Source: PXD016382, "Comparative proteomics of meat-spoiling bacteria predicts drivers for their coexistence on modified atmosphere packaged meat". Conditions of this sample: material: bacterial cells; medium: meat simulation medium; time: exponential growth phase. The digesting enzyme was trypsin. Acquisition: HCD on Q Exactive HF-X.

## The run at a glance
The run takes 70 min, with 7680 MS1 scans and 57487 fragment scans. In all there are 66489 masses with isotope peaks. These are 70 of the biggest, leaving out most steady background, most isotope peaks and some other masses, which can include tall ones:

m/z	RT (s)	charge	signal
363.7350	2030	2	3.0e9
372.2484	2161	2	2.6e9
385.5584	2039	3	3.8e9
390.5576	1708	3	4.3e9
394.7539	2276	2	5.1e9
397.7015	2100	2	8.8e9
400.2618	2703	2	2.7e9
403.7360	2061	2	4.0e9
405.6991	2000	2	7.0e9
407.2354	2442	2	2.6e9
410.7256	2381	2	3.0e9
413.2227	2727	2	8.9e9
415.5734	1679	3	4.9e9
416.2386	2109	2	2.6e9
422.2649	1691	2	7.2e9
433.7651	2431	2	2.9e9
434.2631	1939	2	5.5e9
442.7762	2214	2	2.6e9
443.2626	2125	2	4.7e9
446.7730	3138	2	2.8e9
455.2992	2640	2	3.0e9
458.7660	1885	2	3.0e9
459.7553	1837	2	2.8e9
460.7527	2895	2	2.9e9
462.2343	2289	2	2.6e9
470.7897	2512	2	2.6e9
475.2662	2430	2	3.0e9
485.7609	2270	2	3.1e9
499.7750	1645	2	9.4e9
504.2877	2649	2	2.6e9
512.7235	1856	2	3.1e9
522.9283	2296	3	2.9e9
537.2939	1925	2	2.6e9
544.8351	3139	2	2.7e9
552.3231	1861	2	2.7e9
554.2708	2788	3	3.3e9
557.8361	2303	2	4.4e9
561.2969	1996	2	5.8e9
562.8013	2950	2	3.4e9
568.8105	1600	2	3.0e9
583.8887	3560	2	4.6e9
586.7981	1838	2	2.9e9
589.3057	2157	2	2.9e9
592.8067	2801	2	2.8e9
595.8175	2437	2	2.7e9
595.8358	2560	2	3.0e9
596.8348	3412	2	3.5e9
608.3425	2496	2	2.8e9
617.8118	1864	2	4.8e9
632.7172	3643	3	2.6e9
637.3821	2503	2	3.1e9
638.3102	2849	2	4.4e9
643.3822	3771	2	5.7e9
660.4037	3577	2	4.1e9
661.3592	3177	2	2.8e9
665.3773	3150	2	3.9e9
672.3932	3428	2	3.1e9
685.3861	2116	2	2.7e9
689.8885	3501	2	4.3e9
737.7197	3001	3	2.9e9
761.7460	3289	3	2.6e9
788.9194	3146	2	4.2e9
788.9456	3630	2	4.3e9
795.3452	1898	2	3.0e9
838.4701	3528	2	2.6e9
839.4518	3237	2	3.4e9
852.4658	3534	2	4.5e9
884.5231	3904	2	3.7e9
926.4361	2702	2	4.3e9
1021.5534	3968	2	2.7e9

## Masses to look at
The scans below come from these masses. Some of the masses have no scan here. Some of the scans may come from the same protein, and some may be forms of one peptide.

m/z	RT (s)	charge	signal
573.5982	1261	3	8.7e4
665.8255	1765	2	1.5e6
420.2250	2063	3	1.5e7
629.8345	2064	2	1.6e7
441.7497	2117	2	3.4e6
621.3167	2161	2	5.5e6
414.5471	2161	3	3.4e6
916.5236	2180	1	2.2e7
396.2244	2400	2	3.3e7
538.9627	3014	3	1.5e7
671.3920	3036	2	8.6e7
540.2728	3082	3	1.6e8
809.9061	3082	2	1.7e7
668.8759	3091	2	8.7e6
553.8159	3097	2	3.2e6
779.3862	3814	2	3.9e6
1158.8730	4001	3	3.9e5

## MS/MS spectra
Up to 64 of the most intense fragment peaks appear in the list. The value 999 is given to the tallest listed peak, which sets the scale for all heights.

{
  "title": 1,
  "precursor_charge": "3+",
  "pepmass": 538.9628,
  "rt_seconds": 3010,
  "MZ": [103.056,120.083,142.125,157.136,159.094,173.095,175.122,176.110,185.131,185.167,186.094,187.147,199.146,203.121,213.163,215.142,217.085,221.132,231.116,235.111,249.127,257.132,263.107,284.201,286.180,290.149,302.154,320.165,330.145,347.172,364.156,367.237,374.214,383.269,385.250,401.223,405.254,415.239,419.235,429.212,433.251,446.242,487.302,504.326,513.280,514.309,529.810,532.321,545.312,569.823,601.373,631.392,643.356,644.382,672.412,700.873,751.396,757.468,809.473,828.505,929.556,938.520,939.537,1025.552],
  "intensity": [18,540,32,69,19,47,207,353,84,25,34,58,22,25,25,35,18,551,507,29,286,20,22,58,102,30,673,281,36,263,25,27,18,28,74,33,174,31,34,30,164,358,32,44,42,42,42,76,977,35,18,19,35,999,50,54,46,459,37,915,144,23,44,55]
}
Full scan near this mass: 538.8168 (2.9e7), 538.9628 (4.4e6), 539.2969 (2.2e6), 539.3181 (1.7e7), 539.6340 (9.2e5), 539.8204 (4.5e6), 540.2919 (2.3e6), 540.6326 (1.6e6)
Peak annotations: 120.083 is Imm-F, 175.122 is y1, 187.147 is a2, 215.142 is b2, 513.280 is y9^2+, 569.823 is y10^2+, 601.373 is y5, 643.356 is y11^2+, 672.412 is y6, 700.873 is y12^2+, 751.396 is y13^2+, 809.473 is y7, 938.520 is y8, 1025.552 is y9
Match: ITDFLSEHAEIIAR
Reliability: fairly confident
From: Adenylosuccinate synthetase (purA, A0A1D2LGJ9)
Another precursor seems to contribute: FTALVVVGDR (2+), giving 249.127 is b2, 290.149 is y2, 320.165 is b3, 347.172 is y3, 433.251 is b4, 446.242 is y4, 532.321 is b5, 545.312 is y5, 631.392 is b6, 644.382 is y6, 757.468 is y7, 828.505 is y8, 929.556 is y9

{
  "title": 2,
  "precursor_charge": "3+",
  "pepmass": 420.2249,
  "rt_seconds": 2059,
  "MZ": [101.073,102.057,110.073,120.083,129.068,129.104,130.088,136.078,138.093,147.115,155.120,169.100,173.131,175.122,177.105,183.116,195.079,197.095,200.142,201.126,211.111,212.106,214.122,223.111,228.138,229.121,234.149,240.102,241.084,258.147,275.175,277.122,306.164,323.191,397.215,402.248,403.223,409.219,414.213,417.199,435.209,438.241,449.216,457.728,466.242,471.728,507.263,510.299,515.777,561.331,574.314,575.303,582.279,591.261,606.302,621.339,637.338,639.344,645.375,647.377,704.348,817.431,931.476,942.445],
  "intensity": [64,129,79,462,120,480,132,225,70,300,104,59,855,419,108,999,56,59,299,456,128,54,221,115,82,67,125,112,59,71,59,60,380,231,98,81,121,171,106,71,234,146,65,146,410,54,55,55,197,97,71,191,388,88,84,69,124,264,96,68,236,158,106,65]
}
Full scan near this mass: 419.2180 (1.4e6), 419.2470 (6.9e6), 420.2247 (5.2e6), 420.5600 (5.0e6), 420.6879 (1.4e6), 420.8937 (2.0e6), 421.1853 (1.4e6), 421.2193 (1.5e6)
Peak annotations: 101.073 is Imm-Q, 102.057 is a1, 110.073 is Imm-H, 129.104 is y1-H2O, 130.088 is y1-NH3, 136.078 is Imm-Y, 138.093 is y2^2+, 147.115 is y1, 201.126 is a2, 211.111 is b2-H2O, 229.121 is b2, 258.147 is y2-NH3, 275.175 is y2, 409.219 is y6^2+, 438.241 is y3, 457.728 is y7-NH3^2+, 466.242 is y7^2+, 507.263 is y8-NH3^2+, 515.777 is y8^2+, 575.303 is y4, 704.348 is y5, 817.431 is y6, 931.476 is y7
Match: EVVNLEHYQK
Reliability: confident
From: Master regulator for biofilm formation via regulation of RNase Y (rnyA, A0A1D2L3A4)

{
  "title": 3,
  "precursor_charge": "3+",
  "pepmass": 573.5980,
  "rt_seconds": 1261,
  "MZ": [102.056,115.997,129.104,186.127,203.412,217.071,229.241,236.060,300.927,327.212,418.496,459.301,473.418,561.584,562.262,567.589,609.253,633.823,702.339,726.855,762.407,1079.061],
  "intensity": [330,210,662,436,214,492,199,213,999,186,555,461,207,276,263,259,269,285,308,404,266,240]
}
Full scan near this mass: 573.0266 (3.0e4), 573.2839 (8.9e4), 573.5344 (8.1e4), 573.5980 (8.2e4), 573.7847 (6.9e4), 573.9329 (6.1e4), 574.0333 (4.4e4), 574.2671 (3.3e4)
Peak annotations: none
Match: unknown

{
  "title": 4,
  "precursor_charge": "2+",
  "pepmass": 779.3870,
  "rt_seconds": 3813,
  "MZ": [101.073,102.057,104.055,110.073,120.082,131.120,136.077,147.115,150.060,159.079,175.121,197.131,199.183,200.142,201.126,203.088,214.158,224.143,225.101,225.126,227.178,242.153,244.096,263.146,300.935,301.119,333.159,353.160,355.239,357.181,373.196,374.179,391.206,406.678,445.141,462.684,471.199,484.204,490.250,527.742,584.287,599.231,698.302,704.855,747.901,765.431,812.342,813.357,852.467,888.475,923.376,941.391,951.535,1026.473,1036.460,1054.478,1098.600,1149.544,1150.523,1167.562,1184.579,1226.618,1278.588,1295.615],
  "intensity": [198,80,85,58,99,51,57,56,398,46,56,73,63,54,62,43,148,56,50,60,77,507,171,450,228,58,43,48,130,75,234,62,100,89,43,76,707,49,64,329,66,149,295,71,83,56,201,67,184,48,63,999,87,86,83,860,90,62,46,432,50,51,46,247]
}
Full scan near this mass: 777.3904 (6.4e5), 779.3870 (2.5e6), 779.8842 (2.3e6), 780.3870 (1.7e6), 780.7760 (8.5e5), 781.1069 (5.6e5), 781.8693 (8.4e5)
Peak annotations: 101.073 is Imm-Q, 102.057 is Imm-E, 104.055 is Imm-M, 110.073 is Imm-H, 150.060 is y1, 199.183 is int. LL-CO, 214.158 is int. LQ-CO, 225.101 is b2, 227.178 is int. LL, 242.153 is int. LQ, 244.096 is int. NE, 263.146 is y2, 353.160 is b3, 355.239 is int. LLQ, 357.181 is int. NEL, 373.196 is y3-H2O, 374.179 is y3-NH3, 391.206 is y3, 406.678 is b7^2+, 462.684 is b8-NH3^2+, 471.199 is b8^2+, 484.204 is b4, 527.742 is b9^2+, 584.287 is b10^2+, 599.231 is b5, 698.302 is b6, 704.855 is b12^2+, 812.342 is b7, 923.376 is b8-H2O, 941.391 is b8, 1036.460 is b9-H2O, 1054.478 is b9, 1149.544 is b10-H2O, 1167.562 is b10, 1278.588 is b11-NH3, 1295.615 is b11
Match: HSQMDVNELLQLM
Reliability: confident
From: Master regulator for biofilm formation via regulation of RNase Y (rnyA, A0A1D2L3A4)

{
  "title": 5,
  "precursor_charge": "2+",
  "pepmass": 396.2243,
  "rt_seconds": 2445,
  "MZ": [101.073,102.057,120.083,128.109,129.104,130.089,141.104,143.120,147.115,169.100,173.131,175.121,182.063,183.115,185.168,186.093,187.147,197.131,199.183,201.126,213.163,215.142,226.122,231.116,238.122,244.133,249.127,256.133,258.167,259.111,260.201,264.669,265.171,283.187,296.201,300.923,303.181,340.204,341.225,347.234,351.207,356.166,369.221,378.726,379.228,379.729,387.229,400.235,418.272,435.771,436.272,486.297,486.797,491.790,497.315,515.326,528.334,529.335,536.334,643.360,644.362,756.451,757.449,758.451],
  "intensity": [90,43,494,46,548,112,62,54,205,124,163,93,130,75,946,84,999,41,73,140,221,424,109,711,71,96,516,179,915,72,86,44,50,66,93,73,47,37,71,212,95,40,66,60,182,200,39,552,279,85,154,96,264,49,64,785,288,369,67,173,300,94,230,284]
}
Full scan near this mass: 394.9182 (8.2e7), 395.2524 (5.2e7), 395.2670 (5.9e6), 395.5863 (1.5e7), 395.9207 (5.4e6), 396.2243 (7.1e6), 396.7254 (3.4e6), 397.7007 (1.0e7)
Peak annotations: 102.057 is a1, 120.083 is Imm-F, 129.104 is y1-H2O, 130.089 is y1-NH3, 147.115 is y1, 201.126 is y4-NH3^2+, 238.122 is int. PAS-H2O, 249.127 is a2, 256.133 is int. PAS, 258.167 is y5^2+, 259.111 is b2-H2O, 260.201 is y2, 347.234 is y3, 356.166 is b3-H2O, 369.221 is int. PASL, 418.272 is y4, 497.315 is y5-H2O, 515.326 is y5
Match: EFPASLK
Reliability: confident
From: Adenylosuccinate synthetase (purA, A0A1D2LGJ9)
Another precursor seems to contribute: LVTLLDKPAGR (3+), giving 175.121 is y1, 213.163 is b2, 303.181 is y3, 400.235 is y4, 528.334 is y5, 643.360 is y6, 756.451 is y7

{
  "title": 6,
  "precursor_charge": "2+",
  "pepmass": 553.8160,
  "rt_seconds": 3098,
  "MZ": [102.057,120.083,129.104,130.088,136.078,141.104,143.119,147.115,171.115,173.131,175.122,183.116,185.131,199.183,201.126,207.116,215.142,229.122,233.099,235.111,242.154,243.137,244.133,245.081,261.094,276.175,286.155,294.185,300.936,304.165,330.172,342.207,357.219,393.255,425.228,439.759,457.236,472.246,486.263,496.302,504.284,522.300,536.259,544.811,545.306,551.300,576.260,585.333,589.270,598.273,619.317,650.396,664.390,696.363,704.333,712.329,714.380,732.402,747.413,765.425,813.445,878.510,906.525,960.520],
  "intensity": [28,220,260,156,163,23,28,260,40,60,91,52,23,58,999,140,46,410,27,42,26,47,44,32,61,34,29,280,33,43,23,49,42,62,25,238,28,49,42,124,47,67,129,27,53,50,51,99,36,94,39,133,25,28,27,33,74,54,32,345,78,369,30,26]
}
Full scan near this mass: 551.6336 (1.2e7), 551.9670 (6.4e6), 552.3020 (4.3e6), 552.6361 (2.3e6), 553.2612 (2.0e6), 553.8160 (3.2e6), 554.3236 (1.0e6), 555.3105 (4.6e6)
Peak annotations: 102.057 is Imm-E, 120.083 is Imm-F, 129.104 is y1-H2O, 130.088 is y1-NH3, 147.115 is y1, 201.126 is a2, 229.122 is b2, 244.133 is int. DK, 276.175 is y2-H2O, 294.185 is y2, 342.207 is b3, 357.219 is int. LDK, 393.255 is y3, 439.759 is y7^2+, 457.236 is b4, 472.246 is b8-NH3^2+, 486.263 is int. LDKE, 496.302 is y8^2+, 504.284 is y4-H2O, 522.300 is y4, 544.811 is precursor-H2O^2+, 545.306 is precursor-NH3^2+, 585.333 is b5, 650.396 is y5, 696.363 is b6-H2O, 714.380 is b6, 747.413 is y6-H2O, 765.425 is y6, 813.445 is b7, 878.510 is y7, 960.520 is b8
Match: DLLDKEVFK
Reliability: confident
From: Adenylosuccinate synthetase (purA, A0A1D2LGJ9)

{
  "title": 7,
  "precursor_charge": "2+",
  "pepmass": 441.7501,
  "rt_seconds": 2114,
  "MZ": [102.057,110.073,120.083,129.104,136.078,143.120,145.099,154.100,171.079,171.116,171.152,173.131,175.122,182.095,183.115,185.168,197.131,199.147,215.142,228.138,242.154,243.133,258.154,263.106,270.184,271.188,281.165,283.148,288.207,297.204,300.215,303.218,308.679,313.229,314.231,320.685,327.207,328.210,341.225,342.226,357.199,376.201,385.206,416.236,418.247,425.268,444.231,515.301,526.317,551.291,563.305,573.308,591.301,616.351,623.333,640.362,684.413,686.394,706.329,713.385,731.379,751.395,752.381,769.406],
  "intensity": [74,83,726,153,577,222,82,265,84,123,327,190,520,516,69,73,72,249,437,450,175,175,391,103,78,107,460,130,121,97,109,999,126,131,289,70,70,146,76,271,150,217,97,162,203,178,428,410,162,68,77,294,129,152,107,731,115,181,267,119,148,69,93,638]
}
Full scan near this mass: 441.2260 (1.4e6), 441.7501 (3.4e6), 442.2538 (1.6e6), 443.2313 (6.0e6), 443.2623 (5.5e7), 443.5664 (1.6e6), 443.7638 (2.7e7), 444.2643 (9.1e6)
Peak annotations: 102.057 is Imm-E, 110.073 is Imm-H, 175.122 is y1, 215.142 is a2, 288.207 is y2, 320.685 is y6^2+, 376.201 is y7-H2O^2+, 385.206 is y7^2+, 425.268 is y3, 623.333 is y6-NH3, 640.362 is y6, 751.395 is y7-H2O, 752.381 is y7-NH3, 769.406 is y7
Match: IETGGHIR
Reliability: leaning
From: DUF4097 family beta strand repeat protein (KII88_02240, A0AB35FY60, Leuconostoc gelidum), if the peptide is right

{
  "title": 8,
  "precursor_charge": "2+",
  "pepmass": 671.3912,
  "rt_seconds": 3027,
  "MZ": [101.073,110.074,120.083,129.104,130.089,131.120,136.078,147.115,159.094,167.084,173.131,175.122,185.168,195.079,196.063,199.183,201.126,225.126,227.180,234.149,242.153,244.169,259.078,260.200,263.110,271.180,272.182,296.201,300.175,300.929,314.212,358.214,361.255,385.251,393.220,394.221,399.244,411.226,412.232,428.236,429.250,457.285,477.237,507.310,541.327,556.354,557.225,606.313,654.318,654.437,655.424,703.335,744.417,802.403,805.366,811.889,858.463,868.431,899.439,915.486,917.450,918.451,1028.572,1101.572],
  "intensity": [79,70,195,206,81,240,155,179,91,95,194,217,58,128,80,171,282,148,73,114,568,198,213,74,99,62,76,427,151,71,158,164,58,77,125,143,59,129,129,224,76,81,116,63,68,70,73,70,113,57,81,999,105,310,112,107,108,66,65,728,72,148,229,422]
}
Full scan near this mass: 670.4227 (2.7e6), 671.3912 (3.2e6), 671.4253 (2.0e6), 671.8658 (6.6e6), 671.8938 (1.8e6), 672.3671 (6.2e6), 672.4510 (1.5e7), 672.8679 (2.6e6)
Peak annotations: 129.104 is y1-H2O, 130.089 is y1-NH3, 147.115 is y1, 173.131 is a2, 201.126 is b2, 244.169 is y2, 296.201 is b3-H2O, 314.212 is b3, 358.214 is y3, 457.285 is y4, 556.354 is y5, 744.417 is y7, 858.463 is y8, 915.486 is y9, 1028.572 is y10
Match: LSIIGNGMVVNPK
Reliability: confident
From: Adenylosuccinate synthetase (purA, A0A1D2LGJ9)
Another precursor seems to contribute: LQWLVPESNEK (2+), giving 242.153 is b2, 428.236 is b3, 477.237 is y4, 703.335 is y6, 802.403 is y7, 1101.572 is y9

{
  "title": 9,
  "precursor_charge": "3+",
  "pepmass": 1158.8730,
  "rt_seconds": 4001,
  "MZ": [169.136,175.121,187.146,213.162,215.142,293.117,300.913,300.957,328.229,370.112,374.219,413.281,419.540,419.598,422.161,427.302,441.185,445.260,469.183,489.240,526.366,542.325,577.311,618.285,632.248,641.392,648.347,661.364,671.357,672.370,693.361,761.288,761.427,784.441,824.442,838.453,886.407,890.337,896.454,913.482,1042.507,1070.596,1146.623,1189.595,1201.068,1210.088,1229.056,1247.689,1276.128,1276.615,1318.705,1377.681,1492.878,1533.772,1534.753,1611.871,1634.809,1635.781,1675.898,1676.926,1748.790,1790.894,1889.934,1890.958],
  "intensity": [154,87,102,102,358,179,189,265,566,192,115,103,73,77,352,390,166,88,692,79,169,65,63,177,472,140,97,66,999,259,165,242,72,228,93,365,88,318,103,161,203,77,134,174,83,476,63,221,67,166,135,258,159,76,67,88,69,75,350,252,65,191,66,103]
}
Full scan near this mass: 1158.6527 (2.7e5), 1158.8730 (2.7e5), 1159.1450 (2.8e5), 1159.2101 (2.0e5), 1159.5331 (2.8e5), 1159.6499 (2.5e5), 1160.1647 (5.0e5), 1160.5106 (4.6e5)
Peak annotations: 175.121 is y1, 374.219 is y3, 422.161 is int. YEE, 445.260 is y4, 489.240 is int. EPVY, 618.285 is int. PVYEE, 671.357 is y6, 784.441 is y7, 896.454 is y8-NH3, 913.482 is y8, 1189.595 is y10, 1201.068 is y22-H2O^2+, 1210.088 is y22^2+, 1276.615 is y11, 1377.681 is y12, 1533.772 is y14, 1634.809 is y15
Match: C(cam)EPVYEEM(ox)PGWSEDITGVTSFEELPEAAQR via the M+2 peak
Reliability: fairly confident
From: Adenylosuccinate synthetase (purA, A0A1D2LGJ9)

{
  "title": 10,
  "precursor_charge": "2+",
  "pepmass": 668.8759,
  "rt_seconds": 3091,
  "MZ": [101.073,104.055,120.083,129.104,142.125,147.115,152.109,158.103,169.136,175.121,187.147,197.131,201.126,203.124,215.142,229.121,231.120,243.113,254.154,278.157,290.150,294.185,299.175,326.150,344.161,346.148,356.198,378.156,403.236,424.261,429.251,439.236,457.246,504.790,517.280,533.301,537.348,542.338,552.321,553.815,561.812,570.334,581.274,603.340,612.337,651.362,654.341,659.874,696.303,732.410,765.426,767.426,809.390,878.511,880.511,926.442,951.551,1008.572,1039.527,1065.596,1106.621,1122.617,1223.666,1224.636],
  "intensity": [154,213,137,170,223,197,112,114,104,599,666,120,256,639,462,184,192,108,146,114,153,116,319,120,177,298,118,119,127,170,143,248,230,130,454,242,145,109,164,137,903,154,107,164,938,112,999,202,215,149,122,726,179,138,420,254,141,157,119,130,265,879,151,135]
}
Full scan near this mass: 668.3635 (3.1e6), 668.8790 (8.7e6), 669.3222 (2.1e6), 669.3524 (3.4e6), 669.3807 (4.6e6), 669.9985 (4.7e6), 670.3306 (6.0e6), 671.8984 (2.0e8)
Relative to scan 6, this peptide measures about 230.12 Da heavier. Shared peaks include scan 6's y1, y2, y6 and y7.
Peak annotations: 104.055 is Imm-M, 120.083 is Imm-F, 129.104 is y1-H2O, 147.115 is y1, 203.124 is a2, 231.120 is b2, 294.185 is y2, 346.148 is b3, 553.815 is y9^2+, 765.426 is y6, 878.511 is y7, 1106.621 is y9
Match: MVDLLDKEVFK
Reliability: confident
From: Adenylosuccinate synthetase (purA, A0A1D2LGJ9)

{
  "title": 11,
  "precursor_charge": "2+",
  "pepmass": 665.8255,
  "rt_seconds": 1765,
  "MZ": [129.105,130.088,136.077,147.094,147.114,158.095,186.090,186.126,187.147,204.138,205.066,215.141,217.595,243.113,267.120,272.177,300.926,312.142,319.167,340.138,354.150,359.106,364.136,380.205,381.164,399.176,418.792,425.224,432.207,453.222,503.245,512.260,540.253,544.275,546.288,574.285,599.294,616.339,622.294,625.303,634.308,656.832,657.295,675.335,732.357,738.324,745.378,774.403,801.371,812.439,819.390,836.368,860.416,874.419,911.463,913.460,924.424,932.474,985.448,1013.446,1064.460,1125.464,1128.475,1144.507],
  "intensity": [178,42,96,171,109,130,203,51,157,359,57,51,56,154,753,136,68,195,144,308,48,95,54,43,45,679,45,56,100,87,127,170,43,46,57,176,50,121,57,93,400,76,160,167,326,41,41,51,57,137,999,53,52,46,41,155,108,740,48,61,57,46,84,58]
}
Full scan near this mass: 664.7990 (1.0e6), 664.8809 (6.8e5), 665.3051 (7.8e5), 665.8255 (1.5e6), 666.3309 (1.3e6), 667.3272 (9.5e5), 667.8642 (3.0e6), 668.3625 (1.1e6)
Peak annotations: none
Match: unassigned

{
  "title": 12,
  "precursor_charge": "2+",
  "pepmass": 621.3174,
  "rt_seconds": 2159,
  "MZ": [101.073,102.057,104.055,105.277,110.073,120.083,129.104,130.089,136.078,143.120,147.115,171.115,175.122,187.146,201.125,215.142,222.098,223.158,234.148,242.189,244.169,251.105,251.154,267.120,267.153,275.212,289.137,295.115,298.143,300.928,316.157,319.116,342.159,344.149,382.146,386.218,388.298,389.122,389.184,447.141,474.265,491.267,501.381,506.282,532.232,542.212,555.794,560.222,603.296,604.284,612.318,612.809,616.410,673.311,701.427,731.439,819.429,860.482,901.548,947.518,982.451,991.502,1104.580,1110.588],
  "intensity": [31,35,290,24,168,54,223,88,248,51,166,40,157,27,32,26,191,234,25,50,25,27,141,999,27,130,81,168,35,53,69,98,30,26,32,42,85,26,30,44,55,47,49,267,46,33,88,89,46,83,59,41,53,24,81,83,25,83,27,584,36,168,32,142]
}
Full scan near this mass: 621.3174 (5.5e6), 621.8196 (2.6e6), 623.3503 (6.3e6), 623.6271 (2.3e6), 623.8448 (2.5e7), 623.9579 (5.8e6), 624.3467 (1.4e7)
Peak annotations: 102.057 is Imm-E, 104.055 is Imm-M, 129.104 is y1-H2O, 130.089 is y1-NH3, 136.078 is Imm-Y, 147.115 is y1, 242.189 is int. IK, 251.105 is int. YS, 267.120 is a2, 275.212 is y2, 295.115 is b2, 344.149 is int. DDI, 382.146 is b3, 388.298 is y3, 447.141 is int. SEDD, 474.265 is y8^2+, 501.381 is y4, 555.794 is y9^2+, 612.318 is precursor-H2O^2+, 612.809 is precursor-NH3^2+, 616.410 is y5, 731.439 is y6, 860.482 is y7, 947.518 is y8, 1110.588 is y9
Match: MYSEDDIIKK
Reliability: confident
From: Master regulator for biofilm formation via regulation of RNase Y (rnyA, A0A1D2L3A4)

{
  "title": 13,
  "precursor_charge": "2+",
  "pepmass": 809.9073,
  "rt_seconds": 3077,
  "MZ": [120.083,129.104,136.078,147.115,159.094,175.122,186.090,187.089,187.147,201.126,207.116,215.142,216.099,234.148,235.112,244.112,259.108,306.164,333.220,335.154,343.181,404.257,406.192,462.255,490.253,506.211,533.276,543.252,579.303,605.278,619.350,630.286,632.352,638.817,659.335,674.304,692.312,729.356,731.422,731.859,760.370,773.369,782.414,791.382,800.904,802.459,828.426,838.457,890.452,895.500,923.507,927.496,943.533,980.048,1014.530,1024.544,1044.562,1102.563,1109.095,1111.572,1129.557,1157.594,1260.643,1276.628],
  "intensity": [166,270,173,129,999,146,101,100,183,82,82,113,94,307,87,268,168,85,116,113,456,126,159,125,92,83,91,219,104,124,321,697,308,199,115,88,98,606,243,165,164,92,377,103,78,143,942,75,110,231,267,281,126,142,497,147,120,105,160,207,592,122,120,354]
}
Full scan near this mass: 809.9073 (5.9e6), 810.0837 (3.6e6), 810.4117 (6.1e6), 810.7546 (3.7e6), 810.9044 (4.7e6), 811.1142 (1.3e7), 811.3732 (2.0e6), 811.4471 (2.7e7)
Peak annotations: 120.083 is Imm-F, 129.104 is a2, 159.094 is Imm-W, 175.122 is y1, 244.112 is int. GW, 335.154 is y2, 343.181 is b3, 406.192 is y3, 462.255 is a4, 490.253 is b4, 506.211 is int. GWFD, 543.252 is y4, 605.278 is b5, 630.286 is y5, 638.817 is y11^2+, 674.304 is b6-H2O, 692.312 is b6, 729.356 is y6, 731.859 is y12^2+, 760.370 is y13^2+, 773.369 is b7-H2O, 791.382 is b7, 800.904 is precursor-H2O^2+, 828.426 is y7, 890.452 is b8, 927.496 is y8, 1014.530 is y9, 1129.557 is y10, 1276.628 is y11
Match: VGWFDSVVVSHAC(cam)R
Reliability: confident
From: Adenylosuccinate synthetase (purA, A0A1D2LGJ9)
Another precursor seems to contribute: KFDAAVVANADNTSELYSQAVSK (3+), giving 147.115 is y1, 234.148 is y2, 333.220 is y3, 404.257 is y4, 533.276 is b5, 619.350 is y6, 632.352 is b6, 731.422 is b7, 782.414 is y7, 802.459 is b8, 895.500 is y8, 1024.544 is y9, 1102.563 is b11, 1111.572 is y10

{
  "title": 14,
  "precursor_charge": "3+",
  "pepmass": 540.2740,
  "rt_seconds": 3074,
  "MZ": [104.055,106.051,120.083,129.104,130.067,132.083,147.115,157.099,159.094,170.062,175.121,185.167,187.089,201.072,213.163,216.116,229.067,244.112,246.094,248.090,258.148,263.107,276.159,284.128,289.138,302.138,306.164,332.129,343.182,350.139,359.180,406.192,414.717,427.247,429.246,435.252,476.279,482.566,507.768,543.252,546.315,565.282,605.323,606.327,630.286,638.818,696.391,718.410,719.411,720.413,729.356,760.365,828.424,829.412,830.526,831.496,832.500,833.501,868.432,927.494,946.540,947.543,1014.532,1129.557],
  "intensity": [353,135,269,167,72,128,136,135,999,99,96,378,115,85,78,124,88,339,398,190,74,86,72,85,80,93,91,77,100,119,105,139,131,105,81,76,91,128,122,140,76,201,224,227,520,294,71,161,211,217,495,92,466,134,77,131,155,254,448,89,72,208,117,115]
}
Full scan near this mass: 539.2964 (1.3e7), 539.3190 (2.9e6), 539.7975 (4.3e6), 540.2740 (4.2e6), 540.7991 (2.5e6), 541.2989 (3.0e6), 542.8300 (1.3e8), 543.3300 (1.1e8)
Same neutral mass as scan 13, at another charge and at about the same time. Recurring here: that scan's y5, y6, y7, y8, y9, y10, y11^2+ and y13^2+.
Peak annotations: 120.083 is Imm-F, 129.104 is a2, 157.099 is b2, 159.094 is Imm-W, 175.121 is y1, 216.116 is int. GW-CO, 244.112 is int. GW, 263.107 is int. FD, 284.128 is int. DSV-H2O, 302.138 is int. DSV, 332.129 is int. FDS-H2O, 343.182 is b3, 350.139 is int. FDS, 406.192 is y3, 414.717 is y7^2+, 507.768 is y9^2+, 543.252 is y4, 565.282 is y10^2+, 630.286 is y5, 638.818 is y11^2+, 729.356 is y6, 760.365 is y13^2+, 828.424 is y7, 927.494 is y8, 1014.532 is y9, 1129.557 is y10
Match: VGWFDSVVVSHAC(cam)R
Reliability: confident
From: Adenylosuccinate synthetase (purA, A0A1D2LGJ9)
Another precursor seems to contribute: MNLIESIEK (2+), giving 147.115 is y1, 246.094 is b2, 276.159 is y2, 359.180 is b3, 476.279 is y4, 605.323 is y5, 718.410 is y6, 831.496 is y7

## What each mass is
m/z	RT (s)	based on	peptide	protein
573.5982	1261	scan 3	unassigned	-
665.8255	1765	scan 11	unassigned	-
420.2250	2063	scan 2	EVVNLEHYQK	rnyA
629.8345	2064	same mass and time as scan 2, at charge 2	EVVNLEHYQK	rnyA
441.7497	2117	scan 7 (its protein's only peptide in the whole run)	IETGGHIR (uncertain)	DUF4097 family beta strand repeat protein (A0AB35FY60), if the peptide is right (rests on one peptide)
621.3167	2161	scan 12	MYSEDDIIKK	rnyA
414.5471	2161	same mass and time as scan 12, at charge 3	MYSEDDIIKK	rnyA
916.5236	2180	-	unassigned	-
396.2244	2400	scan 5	EFPASLK	purA
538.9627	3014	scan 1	ITDFLSEHAEIIAR	purA
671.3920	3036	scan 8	LSIIGNGMVVNPK	purA
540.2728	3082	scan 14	VGWFDSVVVSHAC(cam)R	purA
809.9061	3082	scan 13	VGWFDSVVVSHAC(cam)R	purA
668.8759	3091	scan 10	MVDLLDKEVFK	purA
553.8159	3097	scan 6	DLLDKEVFK	purA
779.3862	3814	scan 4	HSQMDVNELLQLM	rnyA
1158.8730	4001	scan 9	C(cam)EPVYEEM(ox)PGWSEDITGVTSFEELPEAAQR via the M+2 peak	purA

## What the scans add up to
- Scans 1, 5, 6, 8, 9, 10, 13 and 14: 7 peptides of Adenylosuccinate synthetase (purA, A0A1D2LGJ9). These scans cover residues 19-32, 65-77, 147-157, 306-319, 355-361 and 366-395 of its 429 residues.
- Scans 2, 4 and 12: 3 peptides of Master regulator for biofilm formation via regulation of RNase Y (rnyA, A0A1D2L3A4). These scans cover residues 1-10, 53-62 and 91-103 of its 122 residues.